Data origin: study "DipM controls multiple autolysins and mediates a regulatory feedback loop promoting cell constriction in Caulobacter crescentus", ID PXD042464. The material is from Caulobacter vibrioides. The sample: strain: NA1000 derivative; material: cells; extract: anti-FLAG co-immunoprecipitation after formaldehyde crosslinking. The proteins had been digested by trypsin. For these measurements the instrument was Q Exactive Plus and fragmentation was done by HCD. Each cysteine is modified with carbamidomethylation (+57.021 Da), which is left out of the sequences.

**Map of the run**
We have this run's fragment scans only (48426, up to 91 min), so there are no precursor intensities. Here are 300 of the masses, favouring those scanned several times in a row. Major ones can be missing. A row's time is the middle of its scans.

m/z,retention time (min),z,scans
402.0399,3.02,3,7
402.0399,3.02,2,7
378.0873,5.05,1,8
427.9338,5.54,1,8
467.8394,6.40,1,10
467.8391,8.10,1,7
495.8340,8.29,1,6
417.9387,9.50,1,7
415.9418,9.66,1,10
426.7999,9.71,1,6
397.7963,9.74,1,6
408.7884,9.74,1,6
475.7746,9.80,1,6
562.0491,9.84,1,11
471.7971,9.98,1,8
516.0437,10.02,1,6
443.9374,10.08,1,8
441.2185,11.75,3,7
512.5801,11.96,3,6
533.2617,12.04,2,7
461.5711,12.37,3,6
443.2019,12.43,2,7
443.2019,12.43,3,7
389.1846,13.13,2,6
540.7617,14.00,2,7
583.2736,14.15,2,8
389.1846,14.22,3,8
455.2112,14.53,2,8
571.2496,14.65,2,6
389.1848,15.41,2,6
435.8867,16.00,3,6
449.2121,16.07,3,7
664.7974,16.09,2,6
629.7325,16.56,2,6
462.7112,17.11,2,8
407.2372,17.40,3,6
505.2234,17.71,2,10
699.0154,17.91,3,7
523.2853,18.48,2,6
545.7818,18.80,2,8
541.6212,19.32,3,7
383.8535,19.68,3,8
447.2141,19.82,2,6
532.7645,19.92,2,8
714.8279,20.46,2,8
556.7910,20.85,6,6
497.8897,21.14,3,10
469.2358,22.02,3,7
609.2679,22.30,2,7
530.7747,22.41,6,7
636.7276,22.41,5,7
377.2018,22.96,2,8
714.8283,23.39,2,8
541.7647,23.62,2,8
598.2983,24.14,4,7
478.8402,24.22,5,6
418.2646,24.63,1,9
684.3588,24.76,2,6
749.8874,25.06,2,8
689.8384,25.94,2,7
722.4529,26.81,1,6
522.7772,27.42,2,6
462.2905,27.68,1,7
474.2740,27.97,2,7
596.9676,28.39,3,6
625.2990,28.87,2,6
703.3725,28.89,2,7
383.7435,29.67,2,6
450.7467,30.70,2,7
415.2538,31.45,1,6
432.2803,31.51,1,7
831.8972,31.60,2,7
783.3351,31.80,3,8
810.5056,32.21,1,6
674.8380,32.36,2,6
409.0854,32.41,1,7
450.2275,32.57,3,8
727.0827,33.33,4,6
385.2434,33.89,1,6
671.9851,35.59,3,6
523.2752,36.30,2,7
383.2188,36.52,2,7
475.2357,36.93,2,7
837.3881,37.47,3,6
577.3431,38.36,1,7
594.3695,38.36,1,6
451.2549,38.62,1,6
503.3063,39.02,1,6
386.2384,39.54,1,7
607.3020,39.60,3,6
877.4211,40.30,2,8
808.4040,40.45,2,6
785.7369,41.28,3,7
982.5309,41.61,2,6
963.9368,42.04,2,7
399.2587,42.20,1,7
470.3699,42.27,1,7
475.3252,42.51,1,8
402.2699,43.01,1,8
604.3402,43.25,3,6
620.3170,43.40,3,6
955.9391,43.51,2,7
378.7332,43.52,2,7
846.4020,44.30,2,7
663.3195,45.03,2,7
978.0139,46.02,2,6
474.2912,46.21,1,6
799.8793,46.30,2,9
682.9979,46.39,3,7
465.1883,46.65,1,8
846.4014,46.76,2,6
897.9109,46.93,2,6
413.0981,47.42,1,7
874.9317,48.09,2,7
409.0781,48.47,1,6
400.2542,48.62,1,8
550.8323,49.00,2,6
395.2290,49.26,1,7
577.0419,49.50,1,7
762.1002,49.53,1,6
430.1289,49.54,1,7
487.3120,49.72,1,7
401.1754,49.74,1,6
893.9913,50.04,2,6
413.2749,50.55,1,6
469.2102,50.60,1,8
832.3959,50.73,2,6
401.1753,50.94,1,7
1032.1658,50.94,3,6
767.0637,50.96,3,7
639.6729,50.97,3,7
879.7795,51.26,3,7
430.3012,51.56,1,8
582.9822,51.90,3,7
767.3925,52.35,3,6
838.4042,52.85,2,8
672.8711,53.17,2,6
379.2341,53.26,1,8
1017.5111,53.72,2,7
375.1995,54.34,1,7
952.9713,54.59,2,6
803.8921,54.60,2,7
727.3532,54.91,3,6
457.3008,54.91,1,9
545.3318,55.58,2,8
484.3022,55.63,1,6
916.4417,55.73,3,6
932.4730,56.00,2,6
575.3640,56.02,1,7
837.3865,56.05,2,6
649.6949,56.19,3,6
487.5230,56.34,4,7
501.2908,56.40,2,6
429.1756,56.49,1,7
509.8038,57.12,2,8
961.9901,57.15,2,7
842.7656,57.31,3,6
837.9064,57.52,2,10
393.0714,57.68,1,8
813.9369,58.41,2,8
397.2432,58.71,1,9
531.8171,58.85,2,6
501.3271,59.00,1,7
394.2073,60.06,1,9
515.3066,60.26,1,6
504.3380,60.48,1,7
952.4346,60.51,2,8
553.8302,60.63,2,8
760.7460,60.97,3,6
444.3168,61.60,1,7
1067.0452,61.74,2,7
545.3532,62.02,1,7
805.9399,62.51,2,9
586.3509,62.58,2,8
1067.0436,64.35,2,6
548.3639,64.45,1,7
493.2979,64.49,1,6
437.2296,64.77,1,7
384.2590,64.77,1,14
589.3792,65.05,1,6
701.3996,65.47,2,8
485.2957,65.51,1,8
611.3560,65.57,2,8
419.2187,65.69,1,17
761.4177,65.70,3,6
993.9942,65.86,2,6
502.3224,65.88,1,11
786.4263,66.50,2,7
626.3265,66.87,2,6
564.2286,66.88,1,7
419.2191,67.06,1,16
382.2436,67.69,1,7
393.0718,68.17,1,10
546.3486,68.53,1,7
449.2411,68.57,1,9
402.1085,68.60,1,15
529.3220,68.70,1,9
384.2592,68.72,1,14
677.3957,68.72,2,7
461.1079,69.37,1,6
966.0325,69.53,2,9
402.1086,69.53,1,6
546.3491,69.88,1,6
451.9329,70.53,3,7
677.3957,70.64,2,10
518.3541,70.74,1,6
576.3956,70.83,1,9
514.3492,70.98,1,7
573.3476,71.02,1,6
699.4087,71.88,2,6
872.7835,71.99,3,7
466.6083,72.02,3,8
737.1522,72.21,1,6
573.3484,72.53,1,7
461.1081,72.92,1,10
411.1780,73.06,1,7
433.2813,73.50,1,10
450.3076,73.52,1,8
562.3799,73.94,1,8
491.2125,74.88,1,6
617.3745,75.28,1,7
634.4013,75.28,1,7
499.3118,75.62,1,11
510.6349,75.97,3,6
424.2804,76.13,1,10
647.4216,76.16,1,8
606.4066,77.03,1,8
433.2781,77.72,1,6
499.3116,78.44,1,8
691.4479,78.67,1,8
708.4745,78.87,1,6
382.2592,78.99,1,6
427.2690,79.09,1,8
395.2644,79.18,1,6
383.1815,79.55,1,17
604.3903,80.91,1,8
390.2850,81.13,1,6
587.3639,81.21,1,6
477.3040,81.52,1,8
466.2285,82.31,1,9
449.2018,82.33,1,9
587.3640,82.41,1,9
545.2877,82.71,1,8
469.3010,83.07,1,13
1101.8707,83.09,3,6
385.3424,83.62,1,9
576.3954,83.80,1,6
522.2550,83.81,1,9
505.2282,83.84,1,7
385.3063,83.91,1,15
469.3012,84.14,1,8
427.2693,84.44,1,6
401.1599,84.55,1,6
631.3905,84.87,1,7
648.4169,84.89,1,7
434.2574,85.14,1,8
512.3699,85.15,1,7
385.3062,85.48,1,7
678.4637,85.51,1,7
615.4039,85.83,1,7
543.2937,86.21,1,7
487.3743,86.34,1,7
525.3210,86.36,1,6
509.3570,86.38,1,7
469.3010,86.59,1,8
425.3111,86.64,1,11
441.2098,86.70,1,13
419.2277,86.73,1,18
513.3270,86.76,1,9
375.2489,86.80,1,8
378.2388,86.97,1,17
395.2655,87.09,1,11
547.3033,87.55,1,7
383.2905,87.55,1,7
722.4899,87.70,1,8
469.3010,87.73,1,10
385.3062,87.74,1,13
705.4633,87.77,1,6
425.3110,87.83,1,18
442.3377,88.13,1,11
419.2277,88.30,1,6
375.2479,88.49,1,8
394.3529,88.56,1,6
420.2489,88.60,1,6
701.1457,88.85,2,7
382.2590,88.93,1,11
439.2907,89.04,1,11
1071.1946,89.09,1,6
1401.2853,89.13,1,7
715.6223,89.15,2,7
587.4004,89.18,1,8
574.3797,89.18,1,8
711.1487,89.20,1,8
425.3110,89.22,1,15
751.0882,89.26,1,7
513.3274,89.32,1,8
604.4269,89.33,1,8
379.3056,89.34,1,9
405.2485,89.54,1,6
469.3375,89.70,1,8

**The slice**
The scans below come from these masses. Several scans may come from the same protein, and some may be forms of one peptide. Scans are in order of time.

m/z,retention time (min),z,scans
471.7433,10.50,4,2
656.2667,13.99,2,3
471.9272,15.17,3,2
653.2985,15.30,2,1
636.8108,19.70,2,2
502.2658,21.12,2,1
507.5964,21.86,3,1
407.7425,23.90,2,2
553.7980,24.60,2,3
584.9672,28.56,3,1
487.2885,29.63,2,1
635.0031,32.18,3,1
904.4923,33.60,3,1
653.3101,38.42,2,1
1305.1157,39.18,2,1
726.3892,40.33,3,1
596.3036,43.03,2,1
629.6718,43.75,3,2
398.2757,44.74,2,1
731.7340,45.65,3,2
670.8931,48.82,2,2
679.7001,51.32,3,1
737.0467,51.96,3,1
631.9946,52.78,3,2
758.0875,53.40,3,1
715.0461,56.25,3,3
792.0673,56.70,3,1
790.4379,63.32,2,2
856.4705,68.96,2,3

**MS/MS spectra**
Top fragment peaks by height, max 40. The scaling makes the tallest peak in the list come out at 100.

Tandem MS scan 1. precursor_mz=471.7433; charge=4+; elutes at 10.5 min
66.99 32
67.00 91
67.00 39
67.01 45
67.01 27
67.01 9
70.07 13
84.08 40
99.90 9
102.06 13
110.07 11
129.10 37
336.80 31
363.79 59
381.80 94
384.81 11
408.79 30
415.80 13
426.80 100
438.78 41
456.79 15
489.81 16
Peaks accounted for: none
Putative IDs: no reliable match

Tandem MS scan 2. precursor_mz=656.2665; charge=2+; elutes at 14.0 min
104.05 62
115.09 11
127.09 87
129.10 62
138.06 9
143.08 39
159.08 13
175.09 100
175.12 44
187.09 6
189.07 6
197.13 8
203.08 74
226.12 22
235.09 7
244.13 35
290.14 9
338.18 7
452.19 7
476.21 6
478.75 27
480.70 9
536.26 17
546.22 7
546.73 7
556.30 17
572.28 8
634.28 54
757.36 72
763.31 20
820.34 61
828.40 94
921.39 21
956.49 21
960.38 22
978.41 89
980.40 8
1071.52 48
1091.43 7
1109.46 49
Peaks accounted for: {"a2": 175.09, "y10": 978.41, "b2": 203.08, "imm M": 104.05, "y8": 820.34, "y6": 634.28, "y11": 1109.46, "y1": 175.12, "y10-H2O": 960.38, "y9": 921.39, "y7": 763.31, "internal-GT": 159.08, "y2": 290.14, "y10-H2O^2": 480.70, "y11-H2O": 1091.43, "y9-H2O^2": 452.19, "y11-H2O^2 iso1": 546.73, "y11-H2O^2": 546.22, "internal-MG": 189.07, "y4": 476.21}
Putative IDs:
1) AMMGTGEGTGEDR (firm)

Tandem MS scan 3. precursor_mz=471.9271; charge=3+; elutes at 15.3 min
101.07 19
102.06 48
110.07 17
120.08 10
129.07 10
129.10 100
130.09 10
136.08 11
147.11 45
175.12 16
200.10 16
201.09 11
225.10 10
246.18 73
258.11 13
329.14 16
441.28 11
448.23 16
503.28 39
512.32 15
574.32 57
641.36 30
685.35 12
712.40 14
Peaks accounted for: {"y1-H2O": 129.10, "y2": 246.18, "y6": 574.32, "imm E": 102.06, "y1": 147.11, "y5": 503.28, "b6": 641.36, "imm Q": 101.07, "internal-AQ": 200.10, "internal-QAE": 329.14, "b5": 512.32, "b7": 712.40, "internal-AAD": 258.11, "y7-NH3": 685.35, "internal-AE": 201.09, "b4": 441.28, "y1-NH3": 130.09}
Putative IDs:
1) KIAQAEAQAAADVK (firm)

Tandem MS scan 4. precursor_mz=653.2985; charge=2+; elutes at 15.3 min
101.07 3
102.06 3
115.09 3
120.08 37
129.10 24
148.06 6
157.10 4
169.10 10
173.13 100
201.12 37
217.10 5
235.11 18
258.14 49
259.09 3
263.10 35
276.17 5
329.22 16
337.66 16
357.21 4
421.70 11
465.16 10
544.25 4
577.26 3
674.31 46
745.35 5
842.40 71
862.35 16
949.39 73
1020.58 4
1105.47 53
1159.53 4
Peaks accounted for: {"a2": 173.13, "y9": 949.39, "y11": 1105.47, "b3": 258.14, "b2": 201.12, "internal-GV-CO": 129.10, "y8": 862.35, "a4": 329.22, "y1": 148.06, "internal-GV": 157.10, "b4": 357.21, "imm E": 102.06, "y2-H2O": 259.09}
Putative IDs:
1) SLGVSGARGDEEE (good)
Probably co-isolated: FDSDPAPGDETR/2 at m/z 653.78, with b2 263.10, y2 276.17, b4 465.16, y5 577.26, y6 674.31, y7 745.35, y8 842.40

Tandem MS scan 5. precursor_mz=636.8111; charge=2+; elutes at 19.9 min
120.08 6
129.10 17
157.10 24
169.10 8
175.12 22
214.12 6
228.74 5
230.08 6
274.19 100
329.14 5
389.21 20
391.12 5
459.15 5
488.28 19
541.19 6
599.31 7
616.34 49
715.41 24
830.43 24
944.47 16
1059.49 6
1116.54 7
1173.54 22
Peaks accounted for: {"y2": 274.19, "y5": 616.34, "y7": 830.43, "y6": 715.41, "b2": 157.10, "y11": 1173.54, "y1": 175.12, "y3": 389.21, "y4": 488.28, "a2": 129.10, "y8": 944.47, "y10": 1116.54, "y5-NH3": 599.31, "b3": 214.12, "internal-DN": 230.08, "y9": 1059.49, "b6-NH3": 541.19, "b4": 329.14}
Putative IDs:
1) VGGDNDVQVDVR (firm)

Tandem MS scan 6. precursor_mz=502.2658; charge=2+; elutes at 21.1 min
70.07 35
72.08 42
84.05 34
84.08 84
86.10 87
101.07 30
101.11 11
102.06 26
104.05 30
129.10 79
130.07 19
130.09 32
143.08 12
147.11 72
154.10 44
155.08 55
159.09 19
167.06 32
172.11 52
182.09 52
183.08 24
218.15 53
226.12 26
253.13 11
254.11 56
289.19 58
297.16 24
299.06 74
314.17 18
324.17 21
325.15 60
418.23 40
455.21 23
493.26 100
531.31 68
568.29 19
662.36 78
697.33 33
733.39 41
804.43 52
Peaks accounted for: {"precursor-H2O^2": 493.26, "imm L/I": 86.10, "imm K-NH3": 84.08, "y1-H2O": 129.10, "y6": 662.36, "y1": 147.11, "y5": 531.31, "b4-NH3": 325.15, "y3": 289.19, "b3-NH3": 254.11, "y2": 218.15, "b2-H2O": 182.09, "a2": 172.11, "y8": 804.43, "y7": 733.39, "y4": 418.23, "imm E-H2O": 84.05, "b7-H2O": 697.33, "y1-NH3": 130.09, "imm M": 104.05, "a1": 101.07, "imm E": 102.06, "b2-NH3": 183.08, "b5-H2O": 455.21, "b4-H2O": 324.17, "b6-H2O": 568.29, "internal-LEA": 314.17, "internal-AA": 143.08, "imm K": 101.11, "b3-H2O": 253.13}
Putative IDs:
1) QAAAMLEAAK (firm)

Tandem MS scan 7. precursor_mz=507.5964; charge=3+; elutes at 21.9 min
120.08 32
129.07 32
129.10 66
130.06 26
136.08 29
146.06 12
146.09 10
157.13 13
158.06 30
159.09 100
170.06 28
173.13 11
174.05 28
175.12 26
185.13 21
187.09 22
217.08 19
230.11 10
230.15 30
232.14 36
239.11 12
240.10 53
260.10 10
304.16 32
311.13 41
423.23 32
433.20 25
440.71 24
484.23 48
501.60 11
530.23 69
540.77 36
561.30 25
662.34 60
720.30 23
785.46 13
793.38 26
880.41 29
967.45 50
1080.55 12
Peaks accounted for: {"y5": 662.34, "b2-NH3": 240.10, "y8": 967.45, "y8^2": 484.23, "b3-NH3": 311.13, "y9^2": 540.77, "b4-H2O": 423.23, "y2": 304.16, "internal-TK": 230.15, "y7": 880.41, "y6": 793.38, "y1": 175.12, "y3": 433.20, "y4": 561.30, "y7^2": 440.71, "internal-AI": 185.13, "internal-AI-CO": 157.13, "b2-H2O": 239.11, "precursor-H2O^3": 501.60}
Putative IDs:
1) QQAIISSMTKEER (firm)

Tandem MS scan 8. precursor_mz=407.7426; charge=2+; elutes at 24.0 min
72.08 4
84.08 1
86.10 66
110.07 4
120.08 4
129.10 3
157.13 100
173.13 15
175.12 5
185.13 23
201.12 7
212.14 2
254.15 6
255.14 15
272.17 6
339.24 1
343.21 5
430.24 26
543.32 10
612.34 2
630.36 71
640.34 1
Peaks accounted for: {"a2": 157.13, "y6": 630.36, "imm L/I": 86.10, "y4": 430.24, "b2": 185.13, "y2-NH3": 255.14, "internal-IS-CO": 173.13, "internal-IS": 201.12, "b3-H2O": 254.15, "y3": 343.21, "y1": 175.12, "y6-H2O": 612.34}
Putative IDs:
1) AISLSAPR (firm)

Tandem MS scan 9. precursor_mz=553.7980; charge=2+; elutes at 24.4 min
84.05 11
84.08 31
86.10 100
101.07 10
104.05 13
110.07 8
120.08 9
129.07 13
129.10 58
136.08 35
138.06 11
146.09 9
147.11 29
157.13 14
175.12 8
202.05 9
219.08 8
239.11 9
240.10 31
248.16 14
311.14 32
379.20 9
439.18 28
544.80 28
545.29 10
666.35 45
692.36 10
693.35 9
Compared with scan 7, this peptide measures about 414.19 Da lighter. Shifted by that mass: scan 7's y4 to 147.11 (y1 here), y5 to 248.16 (y2 here), y6 to 379.20 (y3 here).
Peaks accounted for: {"imm L/I": 86.10, "y1-H2O": 129.10, "y6": 666.35, "b3-NH3": 311.14, "b2-NH3": 240.10, "imm K-NH3": 84.08, "y1": 147.11, "precursor-H2O^2": 544.80, "y2": 248.16, "imm M": 104.05, "imm Q-NH3": 84.05, "a1": 101.07, "precursor-NH3^2": 545.29, "b2-H2O": 239.11, "y3": 379.20, "internal-SM": 219.08}
Putative IDs:
1) QQAIISSMTK (good)

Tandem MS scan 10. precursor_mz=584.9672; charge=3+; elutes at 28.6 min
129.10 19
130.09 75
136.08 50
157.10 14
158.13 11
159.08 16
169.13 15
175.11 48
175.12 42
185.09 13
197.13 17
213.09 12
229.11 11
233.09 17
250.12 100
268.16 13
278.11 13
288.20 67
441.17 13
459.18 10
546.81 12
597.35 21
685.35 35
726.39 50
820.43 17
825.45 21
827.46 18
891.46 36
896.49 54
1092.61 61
Peaks accounted for: {"y10": 1092.61, "y8": 896.49, "y6": 726.39, "a2": 175.11, "y1": 175.12, "y5": 597.35, "y7": 825.45, "internal-PVA": 268.16, "b2-H2O": 185.09, "y10^2": 546.81}
Putative IDs:
1) TTGGADGTPVAVEATLHR (good)

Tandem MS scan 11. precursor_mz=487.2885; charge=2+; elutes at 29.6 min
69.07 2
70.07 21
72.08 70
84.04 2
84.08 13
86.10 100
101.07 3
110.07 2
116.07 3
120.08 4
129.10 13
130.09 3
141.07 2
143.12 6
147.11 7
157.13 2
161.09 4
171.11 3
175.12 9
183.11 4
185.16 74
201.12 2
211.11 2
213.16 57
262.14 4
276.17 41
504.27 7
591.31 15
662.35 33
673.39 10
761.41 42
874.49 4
Peaks accounted for: {"imm L/I": 86.10, "a2": 185.16, "imm V": 72.08, "b2": 213.16, "y7": 761.41, "y2": 276.17, "y6": 662.35, "y5": 591.31, "y1": 175.12, "internal-VA-CO": 143.12, "y8": 874.49, "internal-SL-H2O": 183.11, "internal-VA": 171.11, "internal-SL": 201.12}
Putative IDs:
1) VLVASLDTR (firm)

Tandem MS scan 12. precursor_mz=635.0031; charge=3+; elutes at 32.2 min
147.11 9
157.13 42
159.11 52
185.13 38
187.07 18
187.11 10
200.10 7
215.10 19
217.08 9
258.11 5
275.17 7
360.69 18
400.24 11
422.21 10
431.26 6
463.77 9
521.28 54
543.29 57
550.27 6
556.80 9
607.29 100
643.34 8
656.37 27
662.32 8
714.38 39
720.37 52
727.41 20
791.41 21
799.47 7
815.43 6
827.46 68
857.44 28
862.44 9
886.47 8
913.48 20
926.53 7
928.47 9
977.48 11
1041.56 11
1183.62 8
Peaks accounted for: {"y6": 607.29, "b9": 827.46, "y6-CH4SO": 543.29, "b11^2": 521.28, "y7": 720.37, "a2": 157.13, "b8": 714.38, "b2": 185.13, "y7-CH4SO": 656.37, "y8": 791.41, "y8-CH4SO": 727.41, "internal-VD": 215.10, "internal-DA": 187.07, "y7^2": 360.69, "b11": 1041.56, "y10": 977.48, "internal-VD-CO": 187.11, "y4": 422.21, "b10^2": 463.77, "y9": 862.44, "internal-DT": 217.08, "y1": 147.11, "b12^2": 556.80, "b13": 1183.62, "y3": 275.17, "a9": 799.47, "b10": 926.53, "internal-AGA": 200.10, "y5": 550.27, "internal-DAA": 258.11}
Putative IDs:
1) LAGAKGDTLVDAAIGQM[Oxidation]GAK (firm)

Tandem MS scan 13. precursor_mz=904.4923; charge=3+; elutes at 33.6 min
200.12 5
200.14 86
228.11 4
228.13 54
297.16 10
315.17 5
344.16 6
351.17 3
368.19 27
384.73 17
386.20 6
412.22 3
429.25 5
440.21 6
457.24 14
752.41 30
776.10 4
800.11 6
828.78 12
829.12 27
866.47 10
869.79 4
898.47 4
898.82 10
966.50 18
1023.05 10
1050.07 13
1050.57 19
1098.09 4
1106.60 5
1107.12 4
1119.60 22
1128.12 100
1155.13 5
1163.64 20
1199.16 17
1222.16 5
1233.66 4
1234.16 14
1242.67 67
Peaks accounted for: {"y21^2": 1128.12, "a2": 200.14, "y24^2": 1242.67, "b2": 228.13, "b4-H2O": 368.19, "y24^3 iso1": 829.12, "y21-NH3^2": 1119.60, "y22^2": 1163.64, "y18^2": 966.50, "y7^2": 384.73, "y23^2": 1199.16, "b5": 457.24, "y24-NH3^2": 1234.16, "y24^3": 828.78, "y19^2": 1023.05, "y16^2": 866.47, "precursor-NH3^3": 898.82, "b3-H2O": 297.16, "b5-NH3": 440.21, "b4": 386.20, "a5": 429.25, "b3": 315.17, "y22-NH3^2": 1155.13, "b24^2": 1233.66, "precursor-H2O^3": 898.47}
Putative IDs:
1) NISAAPLIAETSRPAPQPEPARPTAR (good)

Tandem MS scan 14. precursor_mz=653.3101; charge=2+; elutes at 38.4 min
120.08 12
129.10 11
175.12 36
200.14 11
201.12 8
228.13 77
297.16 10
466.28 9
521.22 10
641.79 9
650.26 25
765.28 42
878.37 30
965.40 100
Peaks accounted for: {"y8": 965.40, "b3": 228.13, "y6": 765.28, "y1": 175.12, "y7": 878.37, "y5": 650.26, "a3": 200.14, "y4": 521.22, "internal-LS": 201.12}
Putative IDs:
1) GGLLSLDEACDR (firm)

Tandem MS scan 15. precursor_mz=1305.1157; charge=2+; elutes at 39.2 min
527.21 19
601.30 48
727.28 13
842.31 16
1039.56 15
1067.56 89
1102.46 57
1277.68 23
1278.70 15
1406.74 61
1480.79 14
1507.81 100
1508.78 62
Peaks accounted for: {"b14": 1507.81, "b10": 1067.56, "b13": 1406.74, "y10": 1102.46, "b6": 601.30, "b12": 1277.68, "internal-PQADD": 527.21, "a10": 1039.56}
Putative IDs:
1) SAQSARPQLQPIETPQADDAEDLE (tentative)

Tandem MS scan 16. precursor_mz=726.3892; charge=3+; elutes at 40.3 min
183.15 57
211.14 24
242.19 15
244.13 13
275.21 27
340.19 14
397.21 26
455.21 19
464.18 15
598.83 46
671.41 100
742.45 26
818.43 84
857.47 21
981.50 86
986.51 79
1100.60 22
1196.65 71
Peaks accounted for: {"y6": 671.41, "b8": 981.50, "b7": 818.43, "y9": 986.51, "y11": 1196.65, "internal-PI-CO": 183.15, "y11^2": 598.83, "y2": 275.21, "y7": 742.45, "internal-PALD": 397.21, "internal-PI": 211.14, "y8": 857.47, "internal-DGQY": 464.18, "b2": 242.19, "internal-PIE": 340.19, "internal-DK": 244.13}
Putative IDs:
1) LKIDGQYYPIEDAPALDKK (good)

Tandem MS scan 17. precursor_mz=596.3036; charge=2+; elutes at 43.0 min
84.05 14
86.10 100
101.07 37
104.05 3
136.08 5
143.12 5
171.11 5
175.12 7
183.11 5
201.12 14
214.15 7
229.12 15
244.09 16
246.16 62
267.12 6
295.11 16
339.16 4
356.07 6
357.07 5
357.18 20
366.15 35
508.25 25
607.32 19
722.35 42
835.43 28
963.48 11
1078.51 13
Peaks accounted for: {"imm L/I": 86.10, "y2": 246.16, "y6": 722.35, "imm Q": 101.07, "y7": 835.43, "y4": 508.25, "b3": 357.18, "y5": 607.32, "internal-DQ": 244.09, "b2": 229.12, "imm Q-NH3": 84.05, "a2": 201.12, "y9": 1078.51, "y1": 175.12, "b3-H2O": 339.16}
Putative IDs:
1) IDQLDVFDAR (firm)

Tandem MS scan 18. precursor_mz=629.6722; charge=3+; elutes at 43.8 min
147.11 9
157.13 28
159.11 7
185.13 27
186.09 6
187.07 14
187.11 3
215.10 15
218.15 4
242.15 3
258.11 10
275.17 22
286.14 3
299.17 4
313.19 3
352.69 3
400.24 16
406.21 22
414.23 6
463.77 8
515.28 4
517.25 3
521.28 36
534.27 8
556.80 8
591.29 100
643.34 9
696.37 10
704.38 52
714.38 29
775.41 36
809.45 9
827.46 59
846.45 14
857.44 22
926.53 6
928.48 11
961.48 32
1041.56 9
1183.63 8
Relative to scan 12, this peptide measures about 15.99 Da lighter. Recurring here: scan 12's b10, b10^2, b11, b11^2, b12^2, b13, y1 and y3. Moved by the same mass, divided by the ion's charge: scan 12's y4 to 406.21, y5 to 534.27, y6 to 591.29, y7 to 704.38, y7^2 to 352.69.
Peaks accounted for: {"y6": 591.29, "b9": 827.46, "y7": 704.38, "y8": 775.41, "b11^2": 521.28, "y10": 961.48, "b8": 714.38, "a2": 157.13, "b2": 185.13, "y3": 275.17, "y4": 406.21, "internal-VD": 215.10, "y9": 846.45, "internal-DA": 187.07, "internal-DAA": 258.11, "b8-H2O": 696.37, "b11": 1041.56, "b9-H2O": 809.45, "y1": 147.11, "b10^2": 463.77, "y5": 534.27, "b12^2": 556.80, "b13": 1183.63, "b9^2": 414.23, "internal-GQ": 186.09, "b10": 926.53, "y2": 218.15, "internal-IGQ": 299.17, "internal-VDA": 286.14, "y5-NH3": 517.25, "b4": 313.19, "internal-VD-CO": 187.11, "y7^2": 352.69, "b3": 242.15}
Putative IDs:
1) LAGAKGDTLVDAAIGQMGAK (firm)

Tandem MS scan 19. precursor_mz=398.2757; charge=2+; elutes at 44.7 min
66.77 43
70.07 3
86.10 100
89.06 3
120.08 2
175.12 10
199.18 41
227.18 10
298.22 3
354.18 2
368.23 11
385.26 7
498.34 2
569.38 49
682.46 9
Peaks accounted for: {"imm L/I": 86.10, "y5": 569.38, "a2": 199.18, "y3-NH3": 368.23, "b2": 227.18, "y1": 175.12, "y6": 682.46, "y3": 385.26, "imm P": 70.07, "b3": 298.22, "y4": 498.34}
Putative IDs:
1) IIALPLR (firm)

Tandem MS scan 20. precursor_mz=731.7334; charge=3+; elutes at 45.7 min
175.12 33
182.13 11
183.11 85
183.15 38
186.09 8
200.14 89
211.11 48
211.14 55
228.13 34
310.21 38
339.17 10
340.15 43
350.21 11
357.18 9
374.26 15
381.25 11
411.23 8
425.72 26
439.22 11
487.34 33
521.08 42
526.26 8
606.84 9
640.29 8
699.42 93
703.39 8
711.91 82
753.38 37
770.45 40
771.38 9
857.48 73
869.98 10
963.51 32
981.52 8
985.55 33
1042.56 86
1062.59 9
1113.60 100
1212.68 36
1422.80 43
Peaks accounted for: {"y11": 1113.60, "y6": 699.42, "a2": 200.14, "y10": 1042.56, "y14^2": 711.91, "y8": 857.48, "internal-LP": 211.14, "b2-NH3": 211.11, "y14": 1422.80, "b3-NH3": 340.15, "y7": 770.45, "internal-LP-CO": 183.15, "internal-PIV": 310.21, "b7-H2O": 753.38, "y12": 1212.68, "b2": 228.13, "y4": 487.34, "y9": 985.55, "y1": 175.12, "b9-H2O": 963.51, "y3": 374.26, "y6^2": 350.21, "b4-NH3": 439.22, "internal-PIVA": 381.25, "b3-H2O": 339.17, "b10-H2O": 1062.59, "b3": 357.18, "b7": 771.38, "y12^2": 606.84, "b6-H2O": 640.29, "b9": 981.52, "y14-NH3^2": 703.39, "internal-GQ": 186.09}
Putative IDs:
1) QVEVDSLPIVAGQSAPDIAKR (firm)

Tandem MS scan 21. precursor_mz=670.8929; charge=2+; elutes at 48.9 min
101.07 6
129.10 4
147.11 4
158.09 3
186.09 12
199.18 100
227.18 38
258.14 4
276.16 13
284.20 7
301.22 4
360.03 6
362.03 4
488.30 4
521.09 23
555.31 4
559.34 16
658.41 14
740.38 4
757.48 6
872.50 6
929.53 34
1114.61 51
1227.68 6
Peaks accounted for: {"a2": 199.18, "y11": 1114.61, "b2": 227.18, "y9": 929.53, "y5": 559.34, "y6": 658.41, "y2": 276.16, "internal-GQ": 186.09, "b3": 284.20, "y12": 1227.68, "imm Q": 101.07, "y7": 757.48, "y8": 872.50, "y2-H2O": 258.14, "y1": 147.11, "y4": 488.30, "y1-H2O": 129.10, "internal-GQ-CO": 158.09}
Putative IDs:
1) ILGQGDVVALVEK (firm)

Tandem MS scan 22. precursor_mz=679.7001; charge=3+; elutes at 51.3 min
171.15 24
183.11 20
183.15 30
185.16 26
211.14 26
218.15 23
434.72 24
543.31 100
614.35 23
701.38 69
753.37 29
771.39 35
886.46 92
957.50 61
Against scan 20, this peptide measures about 156.10 Da lighter. Recurring here: scan 20's b7. Moved by the same mass: scan 20's y3 to 218.15 (y2 here), y6 to 543.31 (y5 here), y7 to 614.35 (y6 here), y8 to 701.38 (y7 here), y10 to 886.46 (y9 here).
Peaks accounted for: {"y5": 543.31, "y9": 886.46, "y7": 701.38, "y10": 957.50, "b7": 771.39, "internal-LP-CO": 183.15, "internal-LP": 211.14, "y2": 218.15, "y6": 614.35}
Putative IDs:
1) QVEVDSLPIVAGQSAPDIAK (good)

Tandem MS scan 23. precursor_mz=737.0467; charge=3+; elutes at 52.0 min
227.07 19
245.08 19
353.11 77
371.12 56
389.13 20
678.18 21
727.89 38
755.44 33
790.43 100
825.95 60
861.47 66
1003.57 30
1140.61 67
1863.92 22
Peaks accounted for: {"y14^2": 790.43, "y9": 1140.61, "y16^2": 861.47, "y15^2": 825.95, "b4-H2O": 371.12, "y6": 755.44, "y8": 1003.57, "b4": 389.13, "b2-H2O": 227.07, "b2": 245.08}
Putative IDs:
1) EDGSVAAPTAGLHFTPQLLER (good)

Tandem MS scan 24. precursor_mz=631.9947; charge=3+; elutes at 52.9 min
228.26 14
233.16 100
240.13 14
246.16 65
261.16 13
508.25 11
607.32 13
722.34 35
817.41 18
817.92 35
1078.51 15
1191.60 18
Against scan 17, the neutral mass is about 702.37 Da heavier. Recurring here: that scan's y2, y4, y5, y6 and y9.
Peaks accounted for: {"a2": 233.16, "y2": 246.16, "y6": 722.34, "y10": 1191.60, "y15^2": 817.41, "y9": 1078.51, "b2": 261.16, "y5": 607.32, "y4": 508.25}
Putative IDs:
1) FLGAGEKIDQLDVFDAR (good)

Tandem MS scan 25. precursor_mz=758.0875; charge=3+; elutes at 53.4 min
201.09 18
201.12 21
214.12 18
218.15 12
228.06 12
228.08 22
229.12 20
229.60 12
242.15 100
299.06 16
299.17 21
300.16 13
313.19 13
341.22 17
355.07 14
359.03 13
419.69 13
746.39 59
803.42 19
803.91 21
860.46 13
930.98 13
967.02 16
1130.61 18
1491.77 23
Peaks accounted for: none
Putative IDs: unidentified

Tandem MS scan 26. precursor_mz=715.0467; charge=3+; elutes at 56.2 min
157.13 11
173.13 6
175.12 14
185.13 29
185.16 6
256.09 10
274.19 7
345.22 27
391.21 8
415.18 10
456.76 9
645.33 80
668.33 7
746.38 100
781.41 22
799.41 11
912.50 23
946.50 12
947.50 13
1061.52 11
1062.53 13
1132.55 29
Peaks accounted for: {"y7": 746.38, "y6": 645.33, "y11": 1132.55, "b2": 185.13, "y3": 345.22, "b9": 912.50, "b8-H2O": 781.41, "y1": 175.12, "y9 iso1": 947.50, "y10 iso1": 1062.53, "y9": 946.50, "b8": 799.41, "y10": 1061.52, "a2": 157.13, "internal-PSET": 415.18, "y2": 274.19}
Putative IDs:
1) IASPSETILVADSLTGQDAVR (firm)

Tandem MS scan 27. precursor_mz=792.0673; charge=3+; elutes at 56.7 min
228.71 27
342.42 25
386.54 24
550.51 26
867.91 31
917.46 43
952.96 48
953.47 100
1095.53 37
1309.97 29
Peaks accounted for: {"y17^2 iso1": 953.47, "y17^2": 952.96, "y16^2": 917.46, "y20^2": 1095.53, "y15^2": 867.91}
Putative IDs:
1) LADGLAVAEFATLEEGETEPRR (tentative)

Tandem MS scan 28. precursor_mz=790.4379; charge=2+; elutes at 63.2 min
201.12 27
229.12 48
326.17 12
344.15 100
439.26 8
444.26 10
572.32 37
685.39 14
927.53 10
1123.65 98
Peaks accounted for: {"b3": 344.15, "y11": 1123.65, "b2": 229.12, "y6": 572.32, "a2": 201.12, "y7": 685.39, "internal-DIP": 326.17, "y9": 927.53, "y4": 444.26, "internal-LDIP": 439.26}
Putative IDs:
1) DLDIPVEIIGAPTAR (firm)

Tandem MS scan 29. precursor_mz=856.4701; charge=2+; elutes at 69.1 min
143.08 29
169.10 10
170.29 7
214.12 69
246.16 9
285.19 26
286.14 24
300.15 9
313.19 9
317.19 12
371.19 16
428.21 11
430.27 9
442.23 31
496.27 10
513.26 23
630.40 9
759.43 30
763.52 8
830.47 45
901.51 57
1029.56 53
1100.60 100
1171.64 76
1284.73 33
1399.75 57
Peaks accounted for: {"y11": 1100.60, "y12": 1171.64, "b3": 214.12, "y14": 1399.75, "y9": 901.51, "y10": 1029.56, "y8": 830.47, "y13": 1284.73, "y7": 759.43, "b2": 143.08, "a4": 285.19, "internal-AVD": 286.14, "internal-DLAA": 371.19, "y3": 317.19, "b5": 428.21, "internal-DLA": 300.15, "b4": 313.19, "y4": 430.27, "y2": 246.16, "y6": 630.40}
Putative IDs:
1) AAAVDLAAQAAETVLAAR (firm)

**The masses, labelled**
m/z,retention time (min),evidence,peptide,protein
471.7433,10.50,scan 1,unlabelled,-
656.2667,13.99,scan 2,AMMGTGEGTGEDR,ftsZ
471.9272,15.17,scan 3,KIAQAEAQAAADVK,atpF
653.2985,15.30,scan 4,SLGVSGARGDEEE,ntrX
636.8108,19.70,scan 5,VGGDNDVQVDVR,ntrX
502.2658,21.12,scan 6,QAAAMLEAAK,atpF
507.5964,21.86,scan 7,QQAIISSMTKEER,srp
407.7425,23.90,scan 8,AISLSAPR,ftsZ
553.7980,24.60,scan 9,QQAIISSMTK,srp
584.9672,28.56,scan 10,TTGGADGTPVAVEATLHR,queA
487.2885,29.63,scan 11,VLVASLDTR,srp
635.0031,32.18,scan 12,LAGAKGDTLVDAAIGQM[Oxidation]GAK,atpF
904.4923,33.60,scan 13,NISAAPLIAETSRPAPQPEPARPTAR,ftsZ
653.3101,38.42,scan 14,GGLLSLDEACDR,sciP
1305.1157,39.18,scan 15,SAQSARPQLQPIETPQADDAEDLE (uncertain),"ftsZ, if the peptide is right"
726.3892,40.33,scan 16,LKIDGQYYPIEDAPALDKK,uvrA
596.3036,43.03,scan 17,IDQLDVFDAR,srp
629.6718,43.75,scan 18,LAGAKGDTLVDAAIGQMGAK,atpF
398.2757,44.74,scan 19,IIALPLR,ntrX
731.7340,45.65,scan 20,QVEVDSLPIVAGQSAPDIAKR,srp
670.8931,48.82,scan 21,ILGQGDVVALVEK,srp
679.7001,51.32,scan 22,QVEVDSLPIVAGQSAPDIAK,srp
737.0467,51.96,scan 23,EDGSVAAPTAGLHFTPQLLER,queA
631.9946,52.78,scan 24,FLGAGEKIDQLDVFDAR,srp
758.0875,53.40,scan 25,unlabelled,-
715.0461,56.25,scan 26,IASPSETILVADSLTGQDAVR,srp
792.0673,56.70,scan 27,LADGLAVAEFATLEEGETEPRR (uncertain),"uvrA, if the peptide is right"
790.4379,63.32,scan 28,DLDIPVEIIGAPTAR,panC
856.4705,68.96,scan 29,AAAVDLAAQAAETVLAAR,atpF

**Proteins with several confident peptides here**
- Scans 2, 8 and 13: 3 peptides of Cell division protein FtsZ (ftsZ, B8H080). These scans cover residues 2-9, 227-239 and 335-360 of its 508 residues. Scan 15 may belong here too.
- Scans 3, 6, 12, 18 and 29: 4 peptides of ATP synthase subunit b (atpF, Q9AB66). These scans cover residues 79-88 and 116-167 of its 169 residues.
- Scans 4, 5 and 19: 3 peptides of Nitrogen assimilation regulatory protein ntrX (ntrX, A0A0H3C963). These scans cover residues 263-274, 402-408 and 450-462 of its 462 residues.
- Scans 7, 9, 11, 17, 20, 21, 22, 24 and 26: 9 peptides of Signal recognition particle protein (srp, A0A0H3CCF4). These scans cover residues 133-141, 155-175, 212-232, 273-289, 295-307 and 377-389 of its 508 residues.
- Scans 10 and 23: 2 peptides of S-adenosylmethionine:tRNA ribosyltransferase-isomerase (queA, B8GVF3). These scans cover residues 75-92 and 191-211 of its 366 residues.